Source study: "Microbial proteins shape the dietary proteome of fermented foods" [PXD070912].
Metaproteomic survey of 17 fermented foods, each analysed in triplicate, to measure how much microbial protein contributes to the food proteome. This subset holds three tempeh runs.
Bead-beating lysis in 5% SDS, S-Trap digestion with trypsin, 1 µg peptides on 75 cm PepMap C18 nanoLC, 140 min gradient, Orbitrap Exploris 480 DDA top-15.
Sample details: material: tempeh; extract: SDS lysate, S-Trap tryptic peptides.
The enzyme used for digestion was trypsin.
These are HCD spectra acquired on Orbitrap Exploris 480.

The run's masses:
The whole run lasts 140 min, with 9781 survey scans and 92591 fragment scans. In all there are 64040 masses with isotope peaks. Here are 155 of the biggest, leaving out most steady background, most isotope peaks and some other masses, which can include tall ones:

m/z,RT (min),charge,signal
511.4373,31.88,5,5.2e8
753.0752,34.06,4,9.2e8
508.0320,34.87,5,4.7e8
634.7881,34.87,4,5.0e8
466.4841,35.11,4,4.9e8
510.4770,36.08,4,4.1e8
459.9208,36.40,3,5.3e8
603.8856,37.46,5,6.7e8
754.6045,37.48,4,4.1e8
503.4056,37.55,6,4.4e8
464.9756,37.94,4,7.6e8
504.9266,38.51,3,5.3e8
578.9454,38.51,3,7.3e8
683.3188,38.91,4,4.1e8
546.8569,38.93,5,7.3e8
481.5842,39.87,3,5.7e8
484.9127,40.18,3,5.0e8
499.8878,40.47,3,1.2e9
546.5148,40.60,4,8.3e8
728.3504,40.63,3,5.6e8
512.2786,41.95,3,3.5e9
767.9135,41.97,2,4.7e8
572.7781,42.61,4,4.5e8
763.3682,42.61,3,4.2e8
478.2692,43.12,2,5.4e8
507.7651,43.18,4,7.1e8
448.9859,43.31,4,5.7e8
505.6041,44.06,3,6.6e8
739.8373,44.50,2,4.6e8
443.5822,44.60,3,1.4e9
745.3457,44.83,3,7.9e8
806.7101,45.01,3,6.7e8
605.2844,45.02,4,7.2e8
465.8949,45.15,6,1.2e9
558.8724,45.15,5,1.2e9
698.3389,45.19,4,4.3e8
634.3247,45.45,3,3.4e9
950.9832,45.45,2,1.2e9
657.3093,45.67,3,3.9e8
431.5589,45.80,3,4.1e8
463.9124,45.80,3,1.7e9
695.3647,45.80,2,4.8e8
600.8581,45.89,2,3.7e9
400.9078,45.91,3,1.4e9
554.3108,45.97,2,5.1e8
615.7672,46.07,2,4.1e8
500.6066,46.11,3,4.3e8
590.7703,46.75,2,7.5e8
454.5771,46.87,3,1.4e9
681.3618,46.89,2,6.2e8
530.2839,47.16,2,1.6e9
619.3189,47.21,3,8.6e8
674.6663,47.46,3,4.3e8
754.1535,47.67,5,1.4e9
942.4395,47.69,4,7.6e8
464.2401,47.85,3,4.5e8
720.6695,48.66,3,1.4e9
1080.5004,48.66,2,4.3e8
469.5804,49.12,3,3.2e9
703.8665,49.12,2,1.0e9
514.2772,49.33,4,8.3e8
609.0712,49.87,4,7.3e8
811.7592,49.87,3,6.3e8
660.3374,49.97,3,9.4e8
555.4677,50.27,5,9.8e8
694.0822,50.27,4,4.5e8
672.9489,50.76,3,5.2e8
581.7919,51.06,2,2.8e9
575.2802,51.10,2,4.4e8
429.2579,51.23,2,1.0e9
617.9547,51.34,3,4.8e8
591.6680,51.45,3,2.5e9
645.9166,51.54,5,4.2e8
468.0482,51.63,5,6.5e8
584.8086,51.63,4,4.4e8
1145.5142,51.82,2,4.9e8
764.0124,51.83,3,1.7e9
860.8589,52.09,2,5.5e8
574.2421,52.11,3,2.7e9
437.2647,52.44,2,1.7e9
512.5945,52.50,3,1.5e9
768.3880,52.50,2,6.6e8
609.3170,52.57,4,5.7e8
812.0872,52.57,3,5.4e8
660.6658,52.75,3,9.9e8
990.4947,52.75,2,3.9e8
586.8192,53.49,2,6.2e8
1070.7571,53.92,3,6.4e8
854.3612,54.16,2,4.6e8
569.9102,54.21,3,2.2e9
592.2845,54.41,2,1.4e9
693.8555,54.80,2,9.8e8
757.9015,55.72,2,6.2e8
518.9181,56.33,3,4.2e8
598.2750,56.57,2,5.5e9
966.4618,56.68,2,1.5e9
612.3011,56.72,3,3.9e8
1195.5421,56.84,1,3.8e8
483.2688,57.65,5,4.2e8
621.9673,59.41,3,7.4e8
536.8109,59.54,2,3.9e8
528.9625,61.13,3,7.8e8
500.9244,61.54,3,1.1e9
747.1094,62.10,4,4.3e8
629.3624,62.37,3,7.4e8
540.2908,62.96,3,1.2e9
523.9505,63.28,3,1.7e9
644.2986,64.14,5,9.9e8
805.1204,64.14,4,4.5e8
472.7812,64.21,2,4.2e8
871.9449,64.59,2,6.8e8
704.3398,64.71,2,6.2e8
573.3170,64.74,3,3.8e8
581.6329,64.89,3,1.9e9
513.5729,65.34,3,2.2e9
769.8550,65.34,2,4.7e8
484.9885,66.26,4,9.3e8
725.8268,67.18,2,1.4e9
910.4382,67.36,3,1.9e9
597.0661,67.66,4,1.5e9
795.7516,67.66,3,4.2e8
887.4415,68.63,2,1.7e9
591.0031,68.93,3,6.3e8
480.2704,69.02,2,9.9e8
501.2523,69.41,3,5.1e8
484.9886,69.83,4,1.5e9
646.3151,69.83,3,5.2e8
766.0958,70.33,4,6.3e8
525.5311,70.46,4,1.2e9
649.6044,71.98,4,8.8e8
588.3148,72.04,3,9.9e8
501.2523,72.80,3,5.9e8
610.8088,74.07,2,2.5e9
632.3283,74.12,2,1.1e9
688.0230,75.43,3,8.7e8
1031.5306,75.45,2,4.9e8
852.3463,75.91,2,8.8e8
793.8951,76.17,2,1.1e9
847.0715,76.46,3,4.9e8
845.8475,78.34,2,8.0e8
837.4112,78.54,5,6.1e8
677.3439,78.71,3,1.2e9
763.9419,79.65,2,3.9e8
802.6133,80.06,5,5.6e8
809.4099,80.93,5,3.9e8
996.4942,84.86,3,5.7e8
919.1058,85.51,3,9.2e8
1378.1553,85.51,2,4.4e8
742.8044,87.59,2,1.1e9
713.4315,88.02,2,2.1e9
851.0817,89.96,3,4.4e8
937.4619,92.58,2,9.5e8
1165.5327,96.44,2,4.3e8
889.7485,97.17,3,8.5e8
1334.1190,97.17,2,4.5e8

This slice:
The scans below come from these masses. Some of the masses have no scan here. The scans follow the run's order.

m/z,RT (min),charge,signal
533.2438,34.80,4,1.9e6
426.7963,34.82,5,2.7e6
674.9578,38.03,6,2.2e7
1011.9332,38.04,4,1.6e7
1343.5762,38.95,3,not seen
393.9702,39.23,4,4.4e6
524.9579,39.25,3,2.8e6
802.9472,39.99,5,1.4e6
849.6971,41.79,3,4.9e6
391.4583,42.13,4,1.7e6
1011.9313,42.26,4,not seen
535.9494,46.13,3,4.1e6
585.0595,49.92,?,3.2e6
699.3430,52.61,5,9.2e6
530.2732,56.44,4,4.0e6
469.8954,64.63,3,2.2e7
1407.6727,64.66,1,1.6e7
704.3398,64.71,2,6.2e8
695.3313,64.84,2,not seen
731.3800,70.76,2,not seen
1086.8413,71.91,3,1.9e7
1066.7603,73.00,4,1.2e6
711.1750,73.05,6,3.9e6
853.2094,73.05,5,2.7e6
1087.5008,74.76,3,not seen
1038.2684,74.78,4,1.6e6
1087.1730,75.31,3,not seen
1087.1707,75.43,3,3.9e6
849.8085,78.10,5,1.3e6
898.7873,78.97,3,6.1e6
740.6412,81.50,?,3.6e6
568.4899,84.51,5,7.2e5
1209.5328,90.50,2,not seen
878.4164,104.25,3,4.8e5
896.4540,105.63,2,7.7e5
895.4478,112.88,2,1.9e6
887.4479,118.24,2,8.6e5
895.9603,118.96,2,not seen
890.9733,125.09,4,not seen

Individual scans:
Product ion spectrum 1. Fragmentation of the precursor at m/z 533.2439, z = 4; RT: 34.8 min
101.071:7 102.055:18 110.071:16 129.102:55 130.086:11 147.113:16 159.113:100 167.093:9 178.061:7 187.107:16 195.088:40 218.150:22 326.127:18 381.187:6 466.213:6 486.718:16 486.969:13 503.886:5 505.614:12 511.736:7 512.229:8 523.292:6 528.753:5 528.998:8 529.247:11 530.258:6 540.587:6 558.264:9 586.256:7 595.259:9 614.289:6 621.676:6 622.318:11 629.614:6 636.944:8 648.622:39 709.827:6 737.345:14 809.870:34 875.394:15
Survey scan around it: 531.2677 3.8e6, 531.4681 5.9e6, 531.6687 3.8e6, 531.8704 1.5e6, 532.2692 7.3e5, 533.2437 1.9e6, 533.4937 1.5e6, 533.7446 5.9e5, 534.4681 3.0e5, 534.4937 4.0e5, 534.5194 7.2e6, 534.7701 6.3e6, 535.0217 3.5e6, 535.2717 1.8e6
Leading candidate: SVGHMP[Oxidation]STKEEGHDFQEAK - 95%
Peak labels:
ion	m/z
a2	159.113
y1-H2O	129.102
int(GH)	195.088
y17 3+	648.622
y14 2+	809.870
y2	218.150
immonium E	102.055
int(GHM)	326.127
immonium H	110.071
b2	187.107
y17 4+	486.718
y1	147.113
y15 2+	875.394
y6	737.345
y17 4+ isotope	486.969
y1-NH3	130.086
y5	622.318
y10 2+	595.259
int(GH-CO)	167.093
b5	512.229
y10-H2O 2+	586.256
immonium Q	101.071
y16 3+	629.614
y8 2+	466.213
y12 2+	709.827
b4	381.187

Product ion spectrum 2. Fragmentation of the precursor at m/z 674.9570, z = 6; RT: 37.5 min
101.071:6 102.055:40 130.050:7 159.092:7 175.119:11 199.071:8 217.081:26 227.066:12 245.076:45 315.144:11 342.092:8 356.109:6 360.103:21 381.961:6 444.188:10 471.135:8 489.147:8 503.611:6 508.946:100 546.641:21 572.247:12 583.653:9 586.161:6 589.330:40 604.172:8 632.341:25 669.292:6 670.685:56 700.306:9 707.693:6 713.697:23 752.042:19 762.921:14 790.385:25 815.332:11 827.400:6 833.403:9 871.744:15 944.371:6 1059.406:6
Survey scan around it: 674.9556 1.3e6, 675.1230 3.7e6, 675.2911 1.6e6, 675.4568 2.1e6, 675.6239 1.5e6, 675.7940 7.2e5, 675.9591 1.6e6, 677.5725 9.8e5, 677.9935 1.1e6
Leading candidate: WQEQQDEDEDEDEDDEDEQIPSHP[Oxidation]PRRPSHGKR - 15%; else WQEQQDEDEDEDEDDEDEQIP[Oxidation]SHPPRRPSHGKR - 15%; else WQEQQDEDEDEDEDDEDEQIPSHPP[Oxidation]RRPSHGKR - 15%; else WQEQQDEDEDEDEDDEDEQIPSHPPRRP[Oxidation]SHGKR - 15%
Too few site-determining ions to place the modification firmly.
Peak labels (first sequence):
ion	m/z
y13 3+	508.946
y17 3+	670.685
int(DE)	245.076
immonium E	102.055
y15 3+	589.330
int(DE-CO)	217.081
y20 3+	790.385
y16 3+	632.341
y18 3+	713.697
int(DED)	360.103
y14 3+	546.641
y19 3+	752.042
y22 3+	871.744
y13 2+	762.921
b4	572.247
int(DE-H2O)	227.066
y1	175.119
b2	315.144
b6	815.332
b3	444.188
b5	700.306
y21 3+	833.403
int(DEDE)	489.147
int(DED-H2O)	342.092
immonium W	159.092
b7	944.371
immonium Q	101.071
b8	1059.406

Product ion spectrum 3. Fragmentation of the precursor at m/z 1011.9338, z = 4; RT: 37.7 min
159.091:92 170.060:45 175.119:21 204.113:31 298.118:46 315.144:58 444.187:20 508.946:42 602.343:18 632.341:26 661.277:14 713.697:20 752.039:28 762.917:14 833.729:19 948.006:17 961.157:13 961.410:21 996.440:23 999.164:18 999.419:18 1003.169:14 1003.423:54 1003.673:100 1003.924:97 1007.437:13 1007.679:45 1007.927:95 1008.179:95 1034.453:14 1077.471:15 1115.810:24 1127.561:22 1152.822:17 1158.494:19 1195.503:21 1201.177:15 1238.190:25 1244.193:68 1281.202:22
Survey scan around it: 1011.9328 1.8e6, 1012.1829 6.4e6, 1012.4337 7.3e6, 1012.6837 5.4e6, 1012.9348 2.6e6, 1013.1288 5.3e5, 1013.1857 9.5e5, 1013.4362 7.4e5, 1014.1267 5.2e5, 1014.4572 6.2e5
Leading candidate: WQEQQDEDEDEDEDDEDEQIPSHP[Oxidation]PRRPSHGKR - 10%; else WQEQQDEDEDEDEDDEDEQIPSHPP[Oxidation]RRPSHGKR - 10%; else WQEQQDEDEDEDEDDEDEQIPSHPPRRP[Oxidation]SHGKR - 10%; else WQEQQDEDEDEDEDDEDEQIPSHPPRRPSH[Oxidation]GKR - 5%
Too few site-determining ions to place the modification firmly.
Peak labels (first sequence):
ion	m/z
precursor-NH3 4+ isotope	1007.927
precursor-NH3 4+ 2nd isotope	1008.179
immonium W	159.091
y31 3+	1244.193
b2	315.144
b2-NH3	298.118
precursor-NH3 4+	1007.679
y13 3+	508.946
y19 3+	752.039
y16 3+	632.341
y28 3+	1115.810
y19 2+	1127.561
y1	175.119
y18 3+	713.697
b3	444.187
y29 3+	1158.494
y10 2+	602.343
y16 2+	948.006
y27 3+	1077.471
y30 3+	1201.177
y13 2+	762.917
y26 3+	1034.453
precursor-H2O 4+	1007.437

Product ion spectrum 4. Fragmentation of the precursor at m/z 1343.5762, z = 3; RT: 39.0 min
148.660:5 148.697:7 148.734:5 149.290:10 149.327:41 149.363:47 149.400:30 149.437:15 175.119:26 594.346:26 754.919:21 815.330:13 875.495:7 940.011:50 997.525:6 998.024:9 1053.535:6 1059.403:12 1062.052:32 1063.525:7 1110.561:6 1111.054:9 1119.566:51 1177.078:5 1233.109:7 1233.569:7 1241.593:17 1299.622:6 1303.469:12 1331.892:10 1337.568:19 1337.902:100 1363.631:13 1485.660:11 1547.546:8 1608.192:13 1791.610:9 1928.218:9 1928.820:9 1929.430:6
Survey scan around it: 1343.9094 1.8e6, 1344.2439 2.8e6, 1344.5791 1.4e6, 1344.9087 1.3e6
Leading candidate: WQEQQDEDEDEDEDDEDEQIPSHPPRRPSHGKR - 90%
Peak labels:
ion	m/z
precursor-NH3 3+	1337.902
y19 2+	1119.566
y16 2+	940.011
y18 2+	1062.052
y1	175.119
y10 2+	594.346
y13 2+	754.919
precursor-H2O 3+	1337.568
y21 2+	1241.593
y23 2+	1363.631
b6	815.330
b8	1059.403
b10	1303.469
y25 2+	1485.660
b14	1791.610
y19-NH3 2+	1111.054
y17 2+ isotope	998.024
b12	1547.546
y15 2+	875.495
y17 2+	997.525
y18-NH3 2+	1053.535
y19-H2O 2+	1110.561
y20 2+	1177.078

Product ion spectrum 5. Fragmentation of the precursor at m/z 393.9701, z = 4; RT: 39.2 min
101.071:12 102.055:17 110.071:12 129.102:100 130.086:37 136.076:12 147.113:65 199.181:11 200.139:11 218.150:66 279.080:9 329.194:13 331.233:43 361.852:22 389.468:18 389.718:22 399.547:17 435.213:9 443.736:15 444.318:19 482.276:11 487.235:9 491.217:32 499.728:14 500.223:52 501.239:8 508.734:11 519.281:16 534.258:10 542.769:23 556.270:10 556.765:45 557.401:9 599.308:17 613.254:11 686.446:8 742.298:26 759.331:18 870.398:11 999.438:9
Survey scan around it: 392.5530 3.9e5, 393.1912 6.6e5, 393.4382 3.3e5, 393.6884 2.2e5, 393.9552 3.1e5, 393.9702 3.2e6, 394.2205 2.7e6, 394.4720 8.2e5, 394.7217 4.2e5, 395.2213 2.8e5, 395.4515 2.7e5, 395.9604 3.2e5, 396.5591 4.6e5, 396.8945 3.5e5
Leading candidate: QSREEEKEILIAK - 99%
Peak labels:
ion	m/z
y1-H2O	129.102
y2	218.150
y1	147.113
b8-NH3 2+	500.223
b9-NH3 2+	556.765
y3	331.233
y1-NH3	130.086
b6-NH3	742.298
precursor-NH3 4+	389.718
y4	444.318
b6	759.331
precursor-H2O 4+	389.468
immonium E	102.055
b8-H2O 2+	499.728
a1	101.071
b7-NH3	870.398
b5-NH3	613.254
y2-H2O	200.139
b8 2+	508.734
y12 3+	482.276
b9-H2O 2+	556.270
y5	557.401
b7-H2O 2+	435.213
b8-NH3	999.438
b4	501.239
y6	686.446

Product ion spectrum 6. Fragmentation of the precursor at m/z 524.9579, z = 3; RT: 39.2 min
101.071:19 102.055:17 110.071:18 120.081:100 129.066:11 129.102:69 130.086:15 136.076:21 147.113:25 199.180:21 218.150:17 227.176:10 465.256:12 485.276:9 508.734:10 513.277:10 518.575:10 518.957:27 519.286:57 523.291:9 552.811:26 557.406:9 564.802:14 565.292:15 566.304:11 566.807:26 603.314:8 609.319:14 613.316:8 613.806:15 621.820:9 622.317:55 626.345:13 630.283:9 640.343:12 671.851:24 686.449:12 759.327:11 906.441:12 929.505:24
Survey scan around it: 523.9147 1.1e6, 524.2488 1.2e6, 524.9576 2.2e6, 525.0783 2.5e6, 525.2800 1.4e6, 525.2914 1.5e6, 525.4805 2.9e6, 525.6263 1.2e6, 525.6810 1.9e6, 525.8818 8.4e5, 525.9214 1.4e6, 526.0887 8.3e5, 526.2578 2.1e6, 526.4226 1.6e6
Same neutral mass as scan 5, in a different charge state and at about the same time. Recurring here: that scan's b6, b8 2+, y1, y2, y5 and y6.
Leading candidate: QSREEEKEILIAK - 99%
Peak labels:
ion	m/z
y1-H2O	129.102
precursor-NH3 3+	519.286
precursor-H2O 3+	518.957
y1	147.113
a1	101.071
immonium E	102.055
y2	218.150
y1-NH3	130.086
y6	686.449
b6	759.327
b8 2+	508.734
b5	630.283
b10 2+	621.820
y5	557.406

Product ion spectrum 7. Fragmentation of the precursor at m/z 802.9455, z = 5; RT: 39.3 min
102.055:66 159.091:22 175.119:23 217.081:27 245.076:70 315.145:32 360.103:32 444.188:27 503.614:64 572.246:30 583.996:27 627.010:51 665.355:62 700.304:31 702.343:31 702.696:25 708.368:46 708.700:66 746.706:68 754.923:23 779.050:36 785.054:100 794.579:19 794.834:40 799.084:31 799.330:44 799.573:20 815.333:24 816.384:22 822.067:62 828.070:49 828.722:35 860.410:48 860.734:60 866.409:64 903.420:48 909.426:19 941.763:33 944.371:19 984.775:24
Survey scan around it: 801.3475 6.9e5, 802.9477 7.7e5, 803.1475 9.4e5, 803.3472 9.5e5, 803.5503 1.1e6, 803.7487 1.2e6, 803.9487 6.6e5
Leading candidate: WQEQQDEDEDE[Dehydrated]DEDDEDEQIPSHPPRRPSHGKR - 10%; else WQEQQDEDE[Dehydrated]DEDEDDEDEQIPSHPPRRPSHGKR - 10%; else WQEQQDEDEDEDE[Dehydrated]DDEDEQIPSHPPRRPSHGKR - 10%; else WQEQQDEDEDEDEDDE[Dehydrated]DEQIPSHPPRRPSHGKR - 10%
Too few site-determining ions to place the modification firmly.
Peak labels (first sequence):
ion	m/z
y20 3+	785.054
int(DE)	245.076
y19 3+	746.706
y18 3+ isotope	708.700
immonium E	102.055
y13 3+	503.614
y22 3+	866.409
y17 3+	665.355
y16 3+	627.010
y21 3+	828.070
y23 3+	903.420
y18 3+	708.368
y24 3+	941.763
b2	315.145
int(DED)	360.103
b5	700.304
b4	572.246
y15 3+	583.996
b3	444.188
int(DE-CO)	217.081
b6	815.333
y25 3+	984.775
y1	175.119
y13 2+	754.923
immonium W	159.091
b7	944.371

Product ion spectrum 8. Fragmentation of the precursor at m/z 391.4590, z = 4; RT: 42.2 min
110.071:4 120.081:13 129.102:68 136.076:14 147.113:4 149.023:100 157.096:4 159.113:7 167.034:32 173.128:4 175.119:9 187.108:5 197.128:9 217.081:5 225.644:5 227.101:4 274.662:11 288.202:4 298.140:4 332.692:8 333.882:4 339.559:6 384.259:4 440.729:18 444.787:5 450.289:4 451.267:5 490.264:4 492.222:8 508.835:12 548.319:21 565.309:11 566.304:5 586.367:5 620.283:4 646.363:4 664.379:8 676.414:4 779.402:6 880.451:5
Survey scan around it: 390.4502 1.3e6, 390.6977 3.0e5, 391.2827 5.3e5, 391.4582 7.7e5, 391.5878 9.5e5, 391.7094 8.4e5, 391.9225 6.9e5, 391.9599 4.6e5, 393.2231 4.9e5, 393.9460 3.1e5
Leading candidate: AKPEASVTDVDFKR - 99%
Peak labels:
ion	m/z
y7 2+	440.729
immonium F	120.081
y4	565.309
y1	175.119
y5	664.379
y5 2+	332.692
y6	779.402
y7	880.451
y3 2+	225.644
int(PEA)	298.140
y5-H2O	646.363
y8 2+	490.264

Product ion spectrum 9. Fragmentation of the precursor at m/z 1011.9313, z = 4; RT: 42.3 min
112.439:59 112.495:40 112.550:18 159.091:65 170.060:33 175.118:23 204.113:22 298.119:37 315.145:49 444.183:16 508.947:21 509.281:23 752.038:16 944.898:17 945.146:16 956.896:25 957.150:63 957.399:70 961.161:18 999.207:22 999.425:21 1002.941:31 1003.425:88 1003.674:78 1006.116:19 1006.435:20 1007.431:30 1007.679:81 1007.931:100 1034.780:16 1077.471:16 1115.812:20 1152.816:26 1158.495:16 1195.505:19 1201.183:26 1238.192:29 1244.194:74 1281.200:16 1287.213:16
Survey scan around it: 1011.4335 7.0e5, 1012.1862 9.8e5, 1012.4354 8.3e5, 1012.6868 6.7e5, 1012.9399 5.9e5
Leading candidate: WQEQQDEDEDEDEDDEDEQIP[Oxidation]SHPPRRPSHGKR - 5%; else WQEQQDEDEDEDEDDEDEQIPSHP[Oxidation]PRRPSHGKR - 5%; else WQEQQDEDEDEDEDDEDEQIPSHPP[Oxidation]RRPSHGKR - 5%; else WQEQQDEDEDEDEDDEDEQIPSHPPRRP[Oxidation]SHGKR - 5%
Too few site-determining ions to place the modification firmly.
Peak labels (first sequence):
ion	m/z
precursor-NH3 4+ isotope	1007.931
precursor-NH3 4+	1007.679
y31 3+	1244.194
immonium W	159.091
b2	315.145
b2-NH3	298.119
precursor-H2O 4+	1007.431
y30 3+	1201.183
y13 3+ isotope	509.281
y1	175.118
y13 3+	508.947
y28 3+	1115.812
y29 3+	1158.495
y19 3+	752.038
y27 3+	1077.471
b3	444.183

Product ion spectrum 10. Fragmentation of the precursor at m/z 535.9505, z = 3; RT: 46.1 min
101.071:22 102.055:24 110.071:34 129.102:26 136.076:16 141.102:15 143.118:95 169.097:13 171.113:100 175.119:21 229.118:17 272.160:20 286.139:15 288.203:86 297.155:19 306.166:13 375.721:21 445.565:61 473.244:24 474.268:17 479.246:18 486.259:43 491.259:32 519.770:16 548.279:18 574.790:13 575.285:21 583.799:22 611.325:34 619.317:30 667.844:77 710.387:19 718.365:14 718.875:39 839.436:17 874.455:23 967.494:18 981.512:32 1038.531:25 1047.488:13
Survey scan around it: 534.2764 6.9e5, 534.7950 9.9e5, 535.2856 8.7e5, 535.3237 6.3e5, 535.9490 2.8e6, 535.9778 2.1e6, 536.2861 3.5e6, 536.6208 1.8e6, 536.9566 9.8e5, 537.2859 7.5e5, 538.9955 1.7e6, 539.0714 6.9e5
Leading candidate: VATPAQAQEVHADLR - 99%
Peak labels:
ion	m/z
b2	171.113
a2	143.118
y2	288.203
y12 2+	667.844
y12 3+	445.565
immonium H	110.071
y5	611.325
y11 2+	619.317
y9	1038.531
immonium E	102.055
immonium Q	101.071
y10 2+	583.799
y10-NH3 2+	575.285
y1	175.119
b3	272.160
y6	710.387
int(PAQ)	297.155
y13 3+	479.246
y8	967.494
y4	474.268
y7	839.436
int(EV)	229.118
y9 2+	519.770
int(PA-CO)	141.102
y13 2+	718.365
y5 2+	306.166
y10-H2O 2+	574.790
int(PA)	169.097

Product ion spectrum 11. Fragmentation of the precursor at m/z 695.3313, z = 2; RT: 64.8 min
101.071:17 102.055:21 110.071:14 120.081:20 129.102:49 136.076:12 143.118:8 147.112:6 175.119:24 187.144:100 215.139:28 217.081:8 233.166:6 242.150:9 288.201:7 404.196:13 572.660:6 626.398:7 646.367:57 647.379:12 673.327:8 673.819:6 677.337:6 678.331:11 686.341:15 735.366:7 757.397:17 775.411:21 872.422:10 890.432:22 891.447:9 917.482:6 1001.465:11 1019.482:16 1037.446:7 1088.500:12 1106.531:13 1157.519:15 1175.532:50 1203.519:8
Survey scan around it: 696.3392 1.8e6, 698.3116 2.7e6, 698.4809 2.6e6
Leading candidate: TISS[Dehydrated]EDEPFNLR - 80%
Peak labels:
ion	m/z
a2	187.144
y5	646.367
y10	1175.532
b2	215.139
y1	175.119
y7	890.432
immonium E	102.055
y6	775.411
immonium F	120.081
y6-H2O	757.397
y8	1019.482
y10-H2O	1157.519
y9	1088.500
y8-H2O	1001.465
y7-H2O	872.422
y2	288.201

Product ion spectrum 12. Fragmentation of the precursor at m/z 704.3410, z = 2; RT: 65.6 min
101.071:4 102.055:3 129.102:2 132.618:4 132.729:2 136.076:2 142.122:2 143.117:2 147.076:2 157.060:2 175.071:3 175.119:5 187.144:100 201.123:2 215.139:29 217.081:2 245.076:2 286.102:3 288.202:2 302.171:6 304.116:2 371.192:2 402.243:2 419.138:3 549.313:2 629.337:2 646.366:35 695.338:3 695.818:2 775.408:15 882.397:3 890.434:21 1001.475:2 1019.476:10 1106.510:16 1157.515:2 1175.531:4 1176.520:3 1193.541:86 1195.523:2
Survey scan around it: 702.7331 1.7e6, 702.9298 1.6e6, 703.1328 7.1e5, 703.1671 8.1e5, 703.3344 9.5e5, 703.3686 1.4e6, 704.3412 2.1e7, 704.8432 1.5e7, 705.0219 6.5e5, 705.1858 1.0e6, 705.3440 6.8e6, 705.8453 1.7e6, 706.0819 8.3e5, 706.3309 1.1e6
Leading candidate: TISSEDEPFNLR - 99%
Peak labels:
ion	m/z
a2	187.144
y10	1193.541
y5	646.366
b2	215.139
y7	890.434
y9	1106.510
y6	775.408
y8	1019.476
b3	302.171
y1	175.119
y10-H2O	1175.531
y10-NH3	1176.520
int(SS)	175.071
int(SSED)	419.138
int(SSE-H2O)	286.102
immonium E	102.055
precursor-H2O 2+	695.338
y2	288.202
b4-H2O	371.192
y3	402.243
int(IS)	201.123
int(ED)	245.076
int(SS-H2O)	157.060
int(SS-CO)	147.076
int(SE)	217.081
y5-NH3	629.337
y4	549.313
int(SSE)	304.116
y8-H2O	1001.475

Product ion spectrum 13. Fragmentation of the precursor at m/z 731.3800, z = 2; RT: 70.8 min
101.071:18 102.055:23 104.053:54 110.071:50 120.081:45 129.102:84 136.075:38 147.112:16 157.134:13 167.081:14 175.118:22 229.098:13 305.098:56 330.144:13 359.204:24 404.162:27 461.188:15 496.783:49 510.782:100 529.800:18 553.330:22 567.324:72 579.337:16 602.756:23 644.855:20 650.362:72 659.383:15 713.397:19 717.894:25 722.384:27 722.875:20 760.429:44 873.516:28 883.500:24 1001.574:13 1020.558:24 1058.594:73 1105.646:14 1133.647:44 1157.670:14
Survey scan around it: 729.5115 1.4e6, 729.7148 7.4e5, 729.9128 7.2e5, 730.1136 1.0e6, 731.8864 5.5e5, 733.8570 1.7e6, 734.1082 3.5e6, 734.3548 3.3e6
Leading candidate: [Acetyl]-MMVGQLTATKPSR - 99%
Peak labels:
ion	m/z
y10	1058.594
b2	305.098
immonium M	104.053
y7	760.429
y8	873.516
b3	404.162
y3	359.204
y1	175.118
y12 2+	644.855
immonium Q	101.071
y10 2+	529.800
y11 2+	579.337
y6	659.383
b4	461.188
y11	1157.670
y9	1001.574

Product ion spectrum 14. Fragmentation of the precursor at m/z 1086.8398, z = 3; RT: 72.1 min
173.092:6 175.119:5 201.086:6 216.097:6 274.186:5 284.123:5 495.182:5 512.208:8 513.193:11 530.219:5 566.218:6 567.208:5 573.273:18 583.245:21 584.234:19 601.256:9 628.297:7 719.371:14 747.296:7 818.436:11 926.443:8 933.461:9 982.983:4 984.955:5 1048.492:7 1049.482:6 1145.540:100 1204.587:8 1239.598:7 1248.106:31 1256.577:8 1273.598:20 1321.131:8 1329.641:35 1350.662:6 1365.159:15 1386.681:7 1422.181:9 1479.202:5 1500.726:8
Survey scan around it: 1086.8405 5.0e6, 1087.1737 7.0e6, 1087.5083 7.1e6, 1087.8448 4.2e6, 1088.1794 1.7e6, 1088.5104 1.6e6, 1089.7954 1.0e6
Leading candidate: EATNNAYSNTEVIHDVNIQPDDVSATGEVR - 99%
Peak labels:
ion	m/z
y11	1145.540
y24 2+	1329.641
y23 2+	1248.106
b6-H2O	583.245
y12	1273.598
b6-NH3	584.234
y11 2+	573.273
y25 2+	1365.159
y7	719.371
b5-NH3	513.193
y8	818.436
b6	601.256
y26 2+	1422.181
y9	933.461
y22 2+	1204.587
y14	1500.726
b5-H2O	512.208
y17 2+	926.443
y24-NH3 2+	1321.131
y12-NH3	1256.577
y13	1386.681
y12-H2O 2+	628.297
y23-NH3 2+	1239.598
b7-NH3	747.296
y10	1048.492
int(TN)	216.097
b2	201.086
a2	173.092
y2	274.186
y27 2+	1479.202
b18-NH3 2+	984.955
b5	530.219
y1	175.119
b3-H2O	284.123
y18 2+	982.983

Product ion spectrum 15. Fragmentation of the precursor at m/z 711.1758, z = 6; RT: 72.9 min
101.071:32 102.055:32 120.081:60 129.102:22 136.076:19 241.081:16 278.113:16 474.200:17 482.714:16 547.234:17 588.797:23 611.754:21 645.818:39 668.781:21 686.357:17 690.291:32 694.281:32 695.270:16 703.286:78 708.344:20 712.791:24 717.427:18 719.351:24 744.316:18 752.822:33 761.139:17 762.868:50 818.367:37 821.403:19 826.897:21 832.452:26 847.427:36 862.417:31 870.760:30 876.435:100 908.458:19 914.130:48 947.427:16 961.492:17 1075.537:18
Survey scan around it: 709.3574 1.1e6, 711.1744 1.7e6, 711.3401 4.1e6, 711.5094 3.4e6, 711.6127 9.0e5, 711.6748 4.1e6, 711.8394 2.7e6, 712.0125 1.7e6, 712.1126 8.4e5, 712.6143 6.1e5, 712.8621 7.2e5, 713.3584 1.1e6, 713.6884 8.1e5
Leading candidate: QGQHQQQEEEGGSVLSGFSKHFLAQSFNTNEDTAEKLR - 90%
Peak labels:
ion	m/z
y23 3+	876.435
b13-H2O 2+	703.286
immonium F	120.081
y13 2+	762.868
y24 3+	914.130
y11 2+	645.818
b15 2+	818.367
y22 3+	847.427
b14-H2O 2+	752.822
immonium E	102.055
b6-NH3	690.291
a1	101.071
y15 2+	862.417
b24 3+	870.760
y7	832.452
y12 2+	719.351
y10 2+	588.797
b12 2+	668.781
y14 2+	826.897
b10 2+	611.754
precursor-NH3 6+	708.344
y6	717.427
y9	1075.537
b8-NH3 2+	474.200
b9 2+	547.234
y8	961.492
b8 2+	482.714

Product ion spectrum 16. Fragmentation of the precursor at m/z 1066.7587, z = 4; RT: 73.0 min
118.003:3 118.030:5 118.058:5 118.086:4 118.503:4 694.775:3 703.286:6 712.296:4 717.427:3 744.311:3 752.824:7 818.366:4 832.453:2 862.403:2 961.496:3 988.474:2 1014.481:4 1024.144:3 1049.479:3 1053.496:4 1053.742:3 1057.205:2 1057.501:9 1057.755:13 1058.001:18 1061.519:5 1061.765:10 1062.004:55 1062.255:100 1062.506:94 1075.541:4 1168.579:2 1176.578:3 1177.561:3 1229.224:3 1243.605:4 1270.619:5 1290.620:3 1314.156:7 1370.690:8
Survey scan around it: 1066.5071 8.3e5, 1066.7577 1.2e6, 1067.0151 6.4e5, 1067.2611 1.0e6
Leading candidate: QGQHQQQEEEGGSVLSGFSKHFLAQSFNTNEDTAEKLR isolated at M+2 - 85%
Peak labels:
ion	m/z
precursor-NH3 4+ isotope	1062.255
b20-H2O 2+	1062.506
precursor-NH3 4+	1062.004
precursor-H2O 4+	1061.765
y24 2+	1370.690
b14-H2O 2+	752.824
y23 2+	1314.156
b13-H2O 2+	703.286
y22 2+	1270.619
b13 2+	712.296
b15 2+	818.366
y9	1075.541
y11	1290.620
y10	1176.578
y8	961.496
y6	717.427
y7	832.453
y15 2+	862.403
y29 3+	1057.205
y20 2+	1168.579

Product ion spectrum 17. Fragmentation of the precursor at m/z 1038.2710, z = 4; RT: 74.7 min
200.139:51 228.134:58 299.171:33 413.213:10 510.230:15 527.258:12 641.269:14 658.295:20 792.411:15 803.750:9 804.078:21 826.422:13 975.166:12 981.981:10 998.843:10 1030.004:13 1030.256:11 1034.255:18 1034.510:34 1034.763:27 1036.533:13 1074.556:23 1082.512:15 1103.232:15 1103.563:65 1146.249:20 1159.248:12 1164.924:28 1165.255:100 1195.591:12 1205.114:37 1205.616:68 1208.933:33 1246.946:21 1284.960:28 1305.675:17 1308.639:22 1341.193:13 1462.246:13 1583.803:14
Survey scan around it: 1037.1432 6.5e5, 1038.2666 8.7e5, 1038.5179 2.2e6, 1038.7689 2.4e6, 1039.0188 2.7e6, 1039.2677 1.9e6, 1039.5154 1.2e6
Leading candidate: NLANNMGQSLNAGNAASLPGKC[Carbamidomethyl]GVNIPYKISTSTNC[Carbamidomethyl]ATIK - 90%
Peak labels:
ion	m/z
y34 3+ isotope	1165.255
y22 2+ isotope	1205.616
b2	228.134
a2	200.139
y22 2+	1205.114
b3	299.171
y34 3+	1164.924
y22 3+ isotope	804.078
b6	658.295
y12-H2O	1305.675
y32 3+	1103.232
b5-NH3	510.230
y10	1082.512
y14 2+	792.411
y14	1583.803
b6-NH3	641.269
y30 3+	1036.533
y11	1195.591
b5	527.258
b4	413.213
y22 3+	803.750

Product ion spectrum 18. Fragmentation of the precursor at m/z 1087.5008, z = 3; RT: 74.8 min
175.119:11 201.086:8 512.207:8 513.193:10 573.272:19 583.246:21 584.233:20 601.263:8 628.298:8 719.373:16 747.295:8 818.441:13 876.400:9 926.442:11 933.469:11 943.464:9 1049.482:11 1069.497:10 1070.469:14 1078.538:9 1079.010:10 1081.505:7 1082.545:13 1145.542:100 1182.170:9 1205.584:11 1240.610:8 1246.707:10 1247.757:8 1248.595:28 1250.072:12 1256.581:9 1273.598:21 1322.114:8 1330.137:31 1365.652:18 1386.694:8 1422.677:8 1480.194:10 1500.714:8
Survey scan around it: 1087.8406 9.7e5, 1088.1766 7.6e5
Leading candidate: EATNNAYSN[Deamidated]TEVIHDVNIQPDDVSATGEVR isolated at M+1 - 85%
Peak labels:
ion	m/z
y11	1145.542
y24 2+	1330.137
y23 2+	1248.595
y12	1273.598
b6-H2O	583.246
b6-NH3	584.233
y11 2+	573.272
y25 2+	1365.652
y7	719.373
y8	818.441
b19-NH3 2+	1049.482
y17 2+	926.442
y9	933.469
y1	175.119
b5-NH3	513.193
y12-NH3	1256.581
b7-NH3	747.295
b6	601.263
b5-H2O	512.207
y12-H2O 2+	628.298
y26 2+	1422.677
y14	1500.714
y13	1386.694
b2	201.086
precursor-NH3 3+	1081.505

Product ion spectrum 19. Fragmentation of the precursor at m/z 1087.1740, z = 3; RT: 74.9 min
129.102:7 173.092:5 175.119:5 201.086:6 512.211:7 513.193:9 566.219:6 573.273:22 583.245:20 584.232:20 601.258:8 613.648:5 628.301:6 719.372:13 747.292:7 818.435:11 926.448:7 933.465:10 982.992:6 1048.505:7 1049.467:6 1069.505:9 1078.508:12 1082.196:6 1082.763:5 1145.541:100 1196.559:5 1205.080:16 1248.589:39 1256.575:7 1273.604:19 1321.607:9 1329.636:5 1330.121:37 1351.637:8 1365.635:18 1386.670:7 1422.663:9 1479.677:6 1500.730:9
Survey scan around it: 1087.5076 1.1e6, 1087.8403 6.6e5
Relative to scan 14, this peptide measures about 1.00 Da heavier. Recurring here: that scan's y10, y11, y11 2+, y12, y13, y14, y17 2+ and y18 2+. Shifted by that mass, divided by the ion's charge: that scan's y22 2+ to 1205.080, y23 2+ to 1248.589, y24 2+ to 1330.121, y25 2+ to 1365.635, y26 2+ to 1422.663.
Leading candidate: EATNNAYSN[Deamidated]TEVIHDVNIQPDDVSATGEVR - 90%
Peak labels:
ion	m/z
y11	1145.541
y23 2+	1248.589
y24 2+	1330.121
y11 2+	573.273
b6-NH3	584.232
b6-H2O	583.245
y12	1273.604
y25 2+	1365.635
y22 2+	1205.080
y7	719.372
y8	818.435
y9	933.465
y26 2+	1422.663
y14	1500.730
b5-NH3	513.193
y24-NH3 2+	1321.607
b6	601.258
y17 2+	926.448
y10	1048.505
b7-NH3	747.292
y13	1386.670
y12-NH3	1256.575
b5-H2O	512.211
y27 2+	1479.677
b19-NH3 2+	1049.467
y18 2+	982.992
y12-H2O 2+	628.301
b2	201.086
y1	175.119
y22-NH3 2+	1196.559
a2	173.092

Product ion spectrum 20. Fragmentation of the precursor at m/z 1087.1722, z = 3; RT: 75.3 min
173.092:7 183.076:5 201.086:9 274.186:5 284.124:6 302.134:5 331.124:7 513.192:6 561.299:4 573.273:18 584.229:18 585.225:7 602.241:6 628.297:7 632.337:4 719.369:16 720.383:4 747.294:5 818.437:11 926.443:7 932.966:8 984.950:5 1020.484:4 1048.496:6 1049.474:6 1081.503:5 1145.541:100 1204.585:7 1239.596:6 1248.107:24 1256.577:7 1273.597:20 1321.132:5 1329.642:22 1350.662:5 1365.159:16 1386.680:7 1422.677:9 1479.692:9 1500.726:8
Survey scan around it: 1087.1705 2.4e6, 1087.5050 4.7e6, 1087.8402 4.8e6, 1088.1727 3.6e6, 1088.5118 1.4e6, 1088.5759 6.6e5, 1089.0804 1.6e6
Same precursor as scan 19 and at about the same time. A modification may sit on another residue here, which would move the fragments between the two sites. The peaks in common include scan 19's y11, y11 2+, y12, y13, y14, y17 2+, y26 2+ and y27 2+.
Leading candidate: EATNN[Deamidated]AYSNTEVIHDVNIQPDDVSATGEVR - 65%; else EATN[Deamidated]NAYSNTEVIHDVNIQPDDVSATGEVR - 35%
Too few site-determining ions to place the modification firmly.
Peak labels (first sequence):
ion	m/z
y11	1145.541
y23 2+	1248.107
y24 2+	1329.642
y12	1273.597
y11 2+	573.273
b6-H2O	584.229
y25 2+	1365.159
y7	719.369
y8	818.437
y26 2+	1422.677
b2	201.086
y27 2+	1479.692
y14	1500.726
int(TNN[Deamidated])	331.124
y12-NH3	1256.577
y17 2+	926.443
y13	1386.680
a2	173.092
y12-H2O 2+	628.297
y22 2+	1204.585
b5-H2O	513.192
b6	602.241
y23-NH3 2+	1239.596
b3-H2O	284.124
b19-NH3 2+	1049.474
y10	1048.496
y2	274.186
b7-H2O	747.294
b18-H2O 2+	984.950
b3	302.134
b2-H2O	183.076
precursor-NH3 3+	1081.503
y24-NH3 2+	1321.132
y5	561.299
y6	632.337
y28 3+	1020.484

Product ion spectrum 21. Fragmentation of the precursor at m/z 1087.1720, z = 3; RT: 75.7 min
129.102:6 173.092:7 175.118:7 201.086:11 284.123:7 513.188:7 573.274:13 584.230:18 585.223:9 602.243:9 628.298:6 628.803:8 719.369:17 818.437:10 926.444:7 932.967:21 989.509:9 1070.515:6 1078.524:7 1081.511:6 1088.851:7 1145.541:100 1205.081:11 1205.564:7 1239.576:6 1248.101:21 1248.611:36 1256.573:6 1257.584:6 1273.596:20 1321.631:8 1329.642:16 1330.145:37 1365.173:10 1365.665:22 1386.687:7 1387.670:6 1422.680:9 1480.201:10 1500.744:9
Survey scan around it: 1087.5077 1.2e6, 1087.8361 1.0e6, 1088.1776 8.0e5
Same precursor as scan 19. A modification may sit on another residue here, which would move the fragments between the two sites. The peaks in common include that scan's y8, y11, y11 2+, y12, y13, y14, y17 2+ and y26 2+.
Leading candidate: EATNN[Deamidated]AYSNTEVIHDVNIQPDDVSATGEVR - 50%; else EATN[Deamidated]NAYSNTEVIHDVNIQPDDVSATGEVR - 35%
Too few site-determining ions to place the modification firmly.
Peak labels (first sequence):
ion	m/z
y11	1145.541
y24 2+ isotope	1330.145
y23 2+ isotope	1248.611
y25 2+ isotope	1365.665
y23 2+	1248.101
y12	1273.596
b6-H2O	584.230
y7	719.369
y24 2+	1329.642
y11 2+	573.274
b2	201.086
y8	818.437
y25 2+	1365.173
b6-NH3	585.223
y14	1500.744
b6	602.243
y26 2+	1422.680
y12-NH3 2+	628.803
y1	175.118
y17 2+	926.444
y13	1386.687
b3-H2O	284.123
b5-H2O	513.188
a2	173.092
y12-NH3 isotope	1257.584
y23-NH3 2+	1239.576
y12-H2O 2+	628.298
precursor-NH3 3+	1081.511
y12-NH3	1256.573

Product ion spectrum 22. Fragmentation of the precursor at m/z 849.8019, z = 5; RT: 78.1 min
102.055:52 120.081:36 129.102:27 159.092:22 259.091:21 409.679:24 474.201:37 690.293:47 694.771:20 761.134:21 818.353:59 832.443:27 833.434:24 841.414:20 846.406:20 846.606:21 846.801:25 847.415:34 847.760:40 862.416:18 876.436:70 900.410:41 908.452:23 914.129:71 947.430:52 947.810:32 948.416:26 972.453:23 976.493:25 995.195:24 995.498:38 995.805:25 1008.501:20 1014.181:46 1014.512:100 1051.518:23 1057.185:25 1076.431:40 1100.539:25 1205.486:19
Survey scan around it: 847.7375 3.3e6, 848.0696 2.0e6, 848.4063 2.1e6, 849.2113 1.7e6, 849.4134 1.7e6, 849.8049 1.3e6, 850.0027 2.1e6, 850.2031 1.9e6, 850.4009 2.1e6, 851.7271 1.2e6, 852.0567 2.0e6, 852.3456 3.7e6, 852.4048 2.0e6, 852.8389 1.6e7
Relative to scan 15, this peptide measures about 17.04 Da lighter. Recurring here: that scan's y7, y15 2+, y22 3+, y23 3+ and y24 3+. Moved by the same mass, divided by the ion's charge: that scan's b8 2+ to 474.201.
Leading candidate: [Gln->pyro-Glu]-QGQHQQQEEEGGSVLSGFSKHFLAQSFNTNEDTAEKLR - 90%
Peak labels:
ion	m/z
y28 3+ isotope	1014.512
y24 3+	914.129
y23 3+	876.436
b7	818.353
immonium E	102.055
b6	690.293
y28 3+	1014.181
b9	1076.431
b8 2+	474.201
immonium F	120.081
y22 3+	847.415
y7	832.443
y29 3+	1057.185
precursor-NH3 5+ 2nd isotope	846.801
b7 2+	409.679
int(EE)	259.091
precursor-NH3 5+ isotope	846.606
b13-H2O 2+	694.771
precursor-NH3 5+	846.406
b10	1205.486
y15 2+	862.416

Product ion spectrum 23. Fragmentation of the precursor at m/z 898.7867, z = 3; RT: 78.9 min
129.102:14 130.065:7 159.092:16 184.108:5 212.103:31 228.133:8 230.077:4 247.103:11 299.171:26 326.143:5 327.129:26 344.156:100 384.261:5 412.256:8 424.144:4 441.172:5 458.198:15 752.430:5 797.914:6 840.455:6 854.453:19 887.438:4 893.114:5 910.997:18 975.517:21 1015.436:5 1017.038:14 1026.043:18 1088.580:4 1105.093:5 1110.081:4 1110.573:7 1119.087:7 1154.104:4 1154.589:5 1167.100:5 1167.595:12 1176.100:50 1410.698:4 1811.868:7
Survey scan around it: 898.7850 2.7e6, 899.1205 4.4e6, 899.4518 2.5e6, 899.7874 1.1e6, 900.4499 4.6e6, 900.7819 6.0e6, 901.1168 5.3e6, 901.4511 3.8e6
Leading candidate: LNALKPDNRIESEGGLIETWNPNN - 99%
Peak labels:
ion	m/z
y3	344.156
b21 2+	1176.100
int(NP)	212.103
b3	299.171
y3-NH3	327.129
b18 2+	975.517
b16 2+	854.453
b19 2+	1026.043
b17 2+	910.997
immonium W	159.092
y4	458.198
b19-H2O 2+	1017.038
b21-NH3 2+	1167.595
y2	247.103
b2	228.133
b4	412.256
b20 2+	1119.087
y16-NH3	1811.868
b20-NH3 2+	1110.573
b15 2+	797.914
y4-NH3	441.172
b7	752.430
precursor-NH3 3+	893.114
a4	384.261
y3-H2O	326.143
b21-H2O 2+	1167.100
int(NP-CO)	184.108
b20-H2O 2+	1110.081
y2-NH3	230.077

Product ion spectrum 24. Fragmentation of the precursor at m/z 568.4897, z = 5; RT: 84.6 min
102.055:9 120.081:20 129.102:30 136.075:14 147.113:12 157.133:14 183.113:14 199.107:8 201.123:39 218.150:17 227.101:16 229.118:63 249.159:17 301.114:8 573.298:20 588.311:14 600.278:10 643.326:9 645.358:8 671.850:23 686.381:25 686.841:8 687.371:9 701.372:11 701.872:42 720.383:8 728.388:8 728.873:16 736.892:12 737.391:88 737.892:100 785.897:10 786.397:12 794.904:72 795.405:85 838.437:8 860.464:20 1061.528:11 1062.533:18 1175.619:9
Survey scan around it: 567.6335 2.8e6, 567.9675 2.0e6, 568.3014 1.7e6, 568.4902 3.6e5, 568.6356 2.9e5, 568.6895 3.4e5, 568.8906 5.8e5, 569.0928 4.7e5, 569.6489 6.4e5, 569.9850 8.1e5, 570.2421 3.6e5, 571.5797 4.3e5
Leading candidate: SSRLEIPEPEMINPLADYWKQHGK - 90%
Peak labels:
ion	m/z
y1-H2O	129.102
b6	686.381
y11 2+	671.850
b5	573.298
y12 2+	728.873
immonium Y	136.075
y1	147.113
y8	1061.528
immonium E	102.055

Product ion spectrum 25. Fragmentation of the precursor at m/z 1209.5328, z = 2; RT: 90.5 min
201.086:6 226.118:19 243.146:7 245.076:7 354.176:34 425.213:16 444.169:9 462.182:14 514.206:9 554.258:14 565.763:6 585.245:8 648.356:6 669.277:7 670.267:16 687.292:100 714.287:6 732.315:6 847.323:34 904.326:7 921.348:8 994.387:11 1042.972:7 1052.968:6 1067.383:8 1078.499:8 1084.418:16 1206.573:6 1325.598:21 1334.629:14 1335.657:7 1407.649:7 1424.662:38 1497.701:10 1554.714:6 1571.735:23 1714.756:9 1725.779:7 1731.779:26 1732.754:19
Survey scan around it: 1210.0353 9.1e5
Leading candidate: VSDDEFNNYKLVFC[Carbamidomethyl]PQQAED - 99%
Peak labels:
ion	m/z
y6	687.292
b12	1424.662
y7	847.323
int(PQQ)	354.176
b14	1731.779
b13	1571.735
b11	1325.598
int(PQ)	226.118
int(PQQA)	425.213
y6-NH3	670.267
b9	1084.418
y4	462.182
int(PQQAE)	554.258
y11	1334.629
y8	994.387
y12	1497.701
int(C[Carbamidomethyl]PQQ)	514.206
y4-H2O	444.169
b9-NH3	1067.383
b8	921.348
b18 2+	1078.499
b8-NH3	904.326
b12-NH3	1407.649
y14	1725.779
y2-H2O	245.076
b17 2+	1042.972
y6-H2O	669.277
b13-NH3	1554.714
int(AE)	201.086

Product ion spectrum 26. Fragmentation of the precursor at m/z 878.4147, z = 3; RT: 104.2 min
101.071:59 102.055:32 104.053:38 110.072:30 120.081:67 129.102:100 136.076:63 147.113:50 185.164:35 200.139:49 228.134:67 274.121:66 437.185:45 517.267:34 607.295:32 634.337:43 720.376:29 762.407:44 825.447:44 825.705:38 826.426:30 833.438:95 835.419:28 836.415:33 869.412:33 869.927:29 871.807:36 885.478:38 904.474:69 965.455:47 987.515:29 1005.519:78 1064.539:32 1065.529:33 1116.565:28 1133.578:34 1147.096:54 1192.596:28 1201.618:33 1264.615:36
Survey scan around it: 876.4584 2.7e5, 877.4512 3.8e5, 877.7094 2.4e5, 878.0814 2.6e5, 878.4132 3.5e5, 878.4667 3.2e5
Leading candidate: no reliable match

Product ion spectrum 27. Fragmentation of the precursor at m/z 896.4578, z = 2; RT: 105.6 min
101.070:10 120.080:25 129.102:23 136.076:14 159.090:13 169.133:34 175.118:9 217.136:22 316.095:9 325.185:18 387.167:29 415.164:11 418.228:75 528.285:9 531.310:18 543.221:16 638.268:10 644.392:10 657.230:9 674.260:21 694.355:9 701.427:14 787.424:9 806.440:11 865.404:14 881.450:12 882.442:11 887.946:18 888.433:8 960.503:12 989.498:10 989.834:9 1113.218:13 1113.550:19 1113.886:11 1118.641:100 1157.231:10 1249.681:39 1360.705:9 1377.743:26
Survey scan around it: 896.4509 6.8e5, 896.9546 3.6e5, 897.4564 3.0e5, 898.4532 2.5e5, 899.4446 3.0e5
Leading candidate: no peptide assigned

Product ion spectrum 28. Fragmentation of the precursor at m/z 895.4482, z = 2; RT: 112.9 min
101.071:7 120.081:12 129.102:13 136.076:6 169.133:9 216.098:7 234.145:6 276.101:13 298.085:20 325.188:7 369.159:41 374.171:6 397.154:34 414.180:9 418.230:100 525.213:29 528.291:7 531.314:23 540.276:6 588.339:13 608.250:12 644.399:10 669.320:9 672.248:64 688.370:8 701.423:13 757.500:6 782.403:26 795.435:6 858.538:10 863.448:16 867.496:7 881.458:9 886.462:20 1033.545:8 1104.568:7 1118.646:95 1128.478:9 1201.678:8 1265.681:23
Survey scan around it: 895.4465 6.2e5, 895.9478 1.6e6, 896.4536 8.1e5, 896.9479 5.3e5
Leading candidate: unidentified

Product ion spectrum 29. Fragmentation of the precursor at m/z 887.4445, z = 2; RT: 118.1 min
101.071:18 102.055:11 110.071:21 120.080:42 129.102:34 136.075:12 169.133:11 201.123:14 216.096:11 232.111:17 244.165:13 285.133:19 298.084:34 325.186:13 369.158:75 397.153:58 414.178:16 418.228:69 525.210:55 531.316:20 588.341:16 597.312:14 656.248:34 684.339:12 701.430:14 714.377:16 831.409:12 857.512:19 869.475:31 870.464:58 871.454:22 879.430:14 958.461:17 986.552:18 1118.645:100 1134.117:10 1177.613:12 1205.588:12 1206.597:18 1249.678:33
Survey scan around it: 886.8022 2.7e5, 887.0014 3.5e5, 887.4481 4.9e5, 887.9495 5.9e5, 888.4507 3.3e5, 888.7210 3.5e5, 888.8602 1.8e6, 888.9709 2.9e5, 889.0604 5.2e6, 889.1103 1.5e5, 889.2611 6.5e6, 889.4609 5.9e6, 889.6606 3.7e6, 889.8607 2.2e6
Leading candidate: C[Pyro-carbamidomethyl]GPVQMPYTLLLPSSK - 40%
Peak labels:
ion	m/z
y10	1118.645
a4	369.158
y4	418.228
b4	397.153
b5	525.210
b3	298.084
b6	656.248
y1-H2O	129.102
y11	1249.678
y5	531.316
immonium Q	101.071
int(PYTLL)	588.341
int(PVQ)	325.186
immonium Y	136.075

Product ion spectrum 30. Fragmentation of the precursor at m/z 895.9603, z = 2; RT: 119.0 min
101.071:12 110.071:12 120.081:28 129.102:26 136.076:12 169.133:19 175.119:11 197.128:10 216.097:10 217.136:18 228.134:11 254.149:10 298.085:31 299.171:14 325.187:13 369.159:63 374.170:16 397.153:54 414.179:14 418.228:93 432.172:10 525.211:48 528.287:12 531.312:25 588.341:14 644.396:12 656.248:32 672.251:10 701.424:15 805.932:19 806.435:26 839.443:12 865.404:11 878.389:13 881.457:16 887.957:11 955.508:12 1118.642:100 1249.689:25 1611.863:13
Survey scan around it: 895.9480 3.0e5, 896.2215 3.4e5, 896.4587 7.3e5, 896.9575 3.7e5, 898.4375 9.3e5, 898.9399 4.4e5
Leading candidate: C[Carbamidomethyl]GPVQMPYTLLLPSSK - 90%
Peak labels:
ion	m/z
y10	1118.642
y4	418.228
b5-NH3	525.211
b6-NH3	656.248
y1-H2O	129.102
y11	1249.689
y5	531.312
int(PYTLLL)	701.424
int(PYTLL)	588.341
b4	414.179
int(PVQ)	325.187
immonium Q	101.071
immonium Y	136.076
y6	644.396
int(GPV)	254.149

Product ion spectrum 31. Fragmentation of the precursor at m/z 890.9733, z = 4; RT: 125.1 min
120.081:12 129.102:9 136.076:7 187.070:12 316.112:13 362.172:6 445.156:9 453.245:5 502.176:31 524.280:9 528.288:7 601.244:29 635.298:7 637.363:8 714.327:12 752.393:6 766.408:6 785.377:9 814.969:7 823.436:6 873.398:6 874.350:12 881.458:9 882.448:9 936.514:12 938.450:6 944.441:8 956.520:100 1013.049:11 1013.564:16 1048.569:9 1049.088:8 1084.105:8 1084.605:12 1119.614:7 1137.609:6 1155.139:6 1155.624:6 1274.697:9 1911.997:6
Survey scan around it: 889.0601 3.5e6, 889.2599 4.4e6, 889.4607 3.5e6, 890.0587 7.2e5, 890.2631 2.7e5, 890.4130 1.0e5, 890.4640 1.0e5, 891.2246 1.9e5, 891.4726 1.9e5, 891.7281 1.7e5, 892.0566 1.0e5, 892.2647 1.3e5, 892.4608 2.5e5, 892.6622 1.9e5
Leading candidate: [Acetyl]-SGEEGVIAVEPAAAAAAIPGEPMDIMTALQLVLRK - 90%
Peak labels:
ion	m/z
y17 2+	956.520
b5	502.176
b6	601.244
b3	316.112
y20 2+ isotope	1084.605
b7	714.327
b2	187.070
y18 2+	1013.049
b8	785.377
y19 2+	1048.569
b4	445.156
y25 2+	1274.697
y1-H2O	129.102
y20 2+	1084.105
y14 2+	814.969
y21 2+	1119.614
y22 2+	1155.139
int(PAAAAA)	453.245

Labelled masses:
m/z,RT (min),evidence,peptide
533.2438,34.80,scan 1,SVGHMP[Oxidation]STKEEGHDFQEAK
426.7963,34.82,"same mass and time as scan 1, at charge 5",SVGHMP[Oxidation]STKEEGHDFQEAK
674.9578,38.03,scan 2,WQEQQDEDEDEDEDDEDEQIPSHP[Oxidation]PRRPSHGKR (only a guess)
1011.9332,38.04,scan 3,WQEQQDEDEDEDEDDEDEQIPSHP[Oxidation]PRRPSHGKR (only a guess)
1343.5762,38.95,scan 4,WQEQQDEDEDEDEDDEDEQIPSHPPRRPSHGKR
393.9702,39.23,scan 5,QSREEEKEILIAK
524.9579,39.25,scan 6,QSREEEKEILIAK
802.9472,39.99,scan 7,WQEQQDEDEDE[Dehydrated]DEDDEDEQIPSHPPRRPSHGKR (only a guess)
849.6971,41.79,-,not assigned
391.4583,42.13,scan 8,AKPEASVTDVDFKR
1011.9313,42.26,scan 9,WQEQQDEDEDEDEDDEDEQIP[Oxidation]SHPPRRPSHGKR (only a guess)
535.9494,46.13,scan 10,VATPAQAQEVHADLR
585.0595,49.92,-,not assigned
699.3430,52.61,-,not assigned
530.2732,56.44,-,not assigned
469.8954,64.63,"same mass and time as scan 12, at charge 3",TISSEDEPFNLR
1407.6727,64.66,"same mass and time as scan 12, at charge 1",TISSEDEPFNLR
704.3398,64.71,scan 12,TISSEDEPFNLR
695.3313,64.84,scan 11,TISS[Dehydrated]EDEPFNLR (uncertain)
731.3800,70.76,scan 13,[Acetyl]-MMVGQLTATKPSR
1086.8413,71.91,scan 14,EATNNAYSNTEVIHDVNIQPDDVSATGEVR
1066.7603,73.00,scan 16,QGQHQQQEEEGGSVLSGFSKHFLAQSFNTNEDTAEKLR isolated at M+2
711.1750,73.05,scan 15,QGQHQQQEEEGGSVLSGFSKHFLAQSFNTNEDTAEKLR
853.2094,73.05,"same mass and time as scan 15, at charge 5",QGQHQQQEEEGGSVLSGFSKHFLAQSFNTNEDTAEKLR
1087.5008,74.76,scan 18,EATNNAYSN[Deamidated]TEVIHDVNIQPDDVSATGEVR isolated at M+1
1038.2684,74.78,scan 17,NLANNMGQSLNAGNAASLPGKC[Carbamidomethyl]GVNIPYKISTSTNC[Carbamidomethyl]ATIK
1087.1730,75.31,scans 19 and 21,EATNNAYSN[Deamidated]TEVIHDVNIQPDDVSATGEVR
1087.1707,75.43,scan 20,EATNN[Deamidated]AYSNTEVIHDVNIQPDDVSATGEVR (site uncertain)
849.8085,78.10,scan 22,[Gln->pyro-Glu]-QGQHQQQEEEGGSVLSGFSKHFLAQSFNTNEDTAEKLR
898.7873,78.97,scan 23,LNALKPDNRIESEGGLIETWNPNN
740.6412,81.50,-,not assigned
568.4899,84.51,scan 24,SSRLEIPEPEMINPLADYWKQHGK
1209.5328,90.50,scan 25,VSDDEFNNYKLVFC[Carbamidomethyl]PQQAED
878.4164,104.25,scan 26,not assigned
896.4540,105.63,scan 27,not assigned
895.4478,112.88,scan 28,not assigned
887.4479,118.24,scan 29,C[Pyro-carbamidomethyl]GPVQMPYTLLLPSSK (only a guess)
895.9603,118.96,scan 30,C[Carbamidomethyl]GPVQMPYTLLLPSSK
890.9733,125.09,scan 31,[Acetyl]-SGEEGVIAVEPAAAAAAIPGEPMDIMTALQLVLRK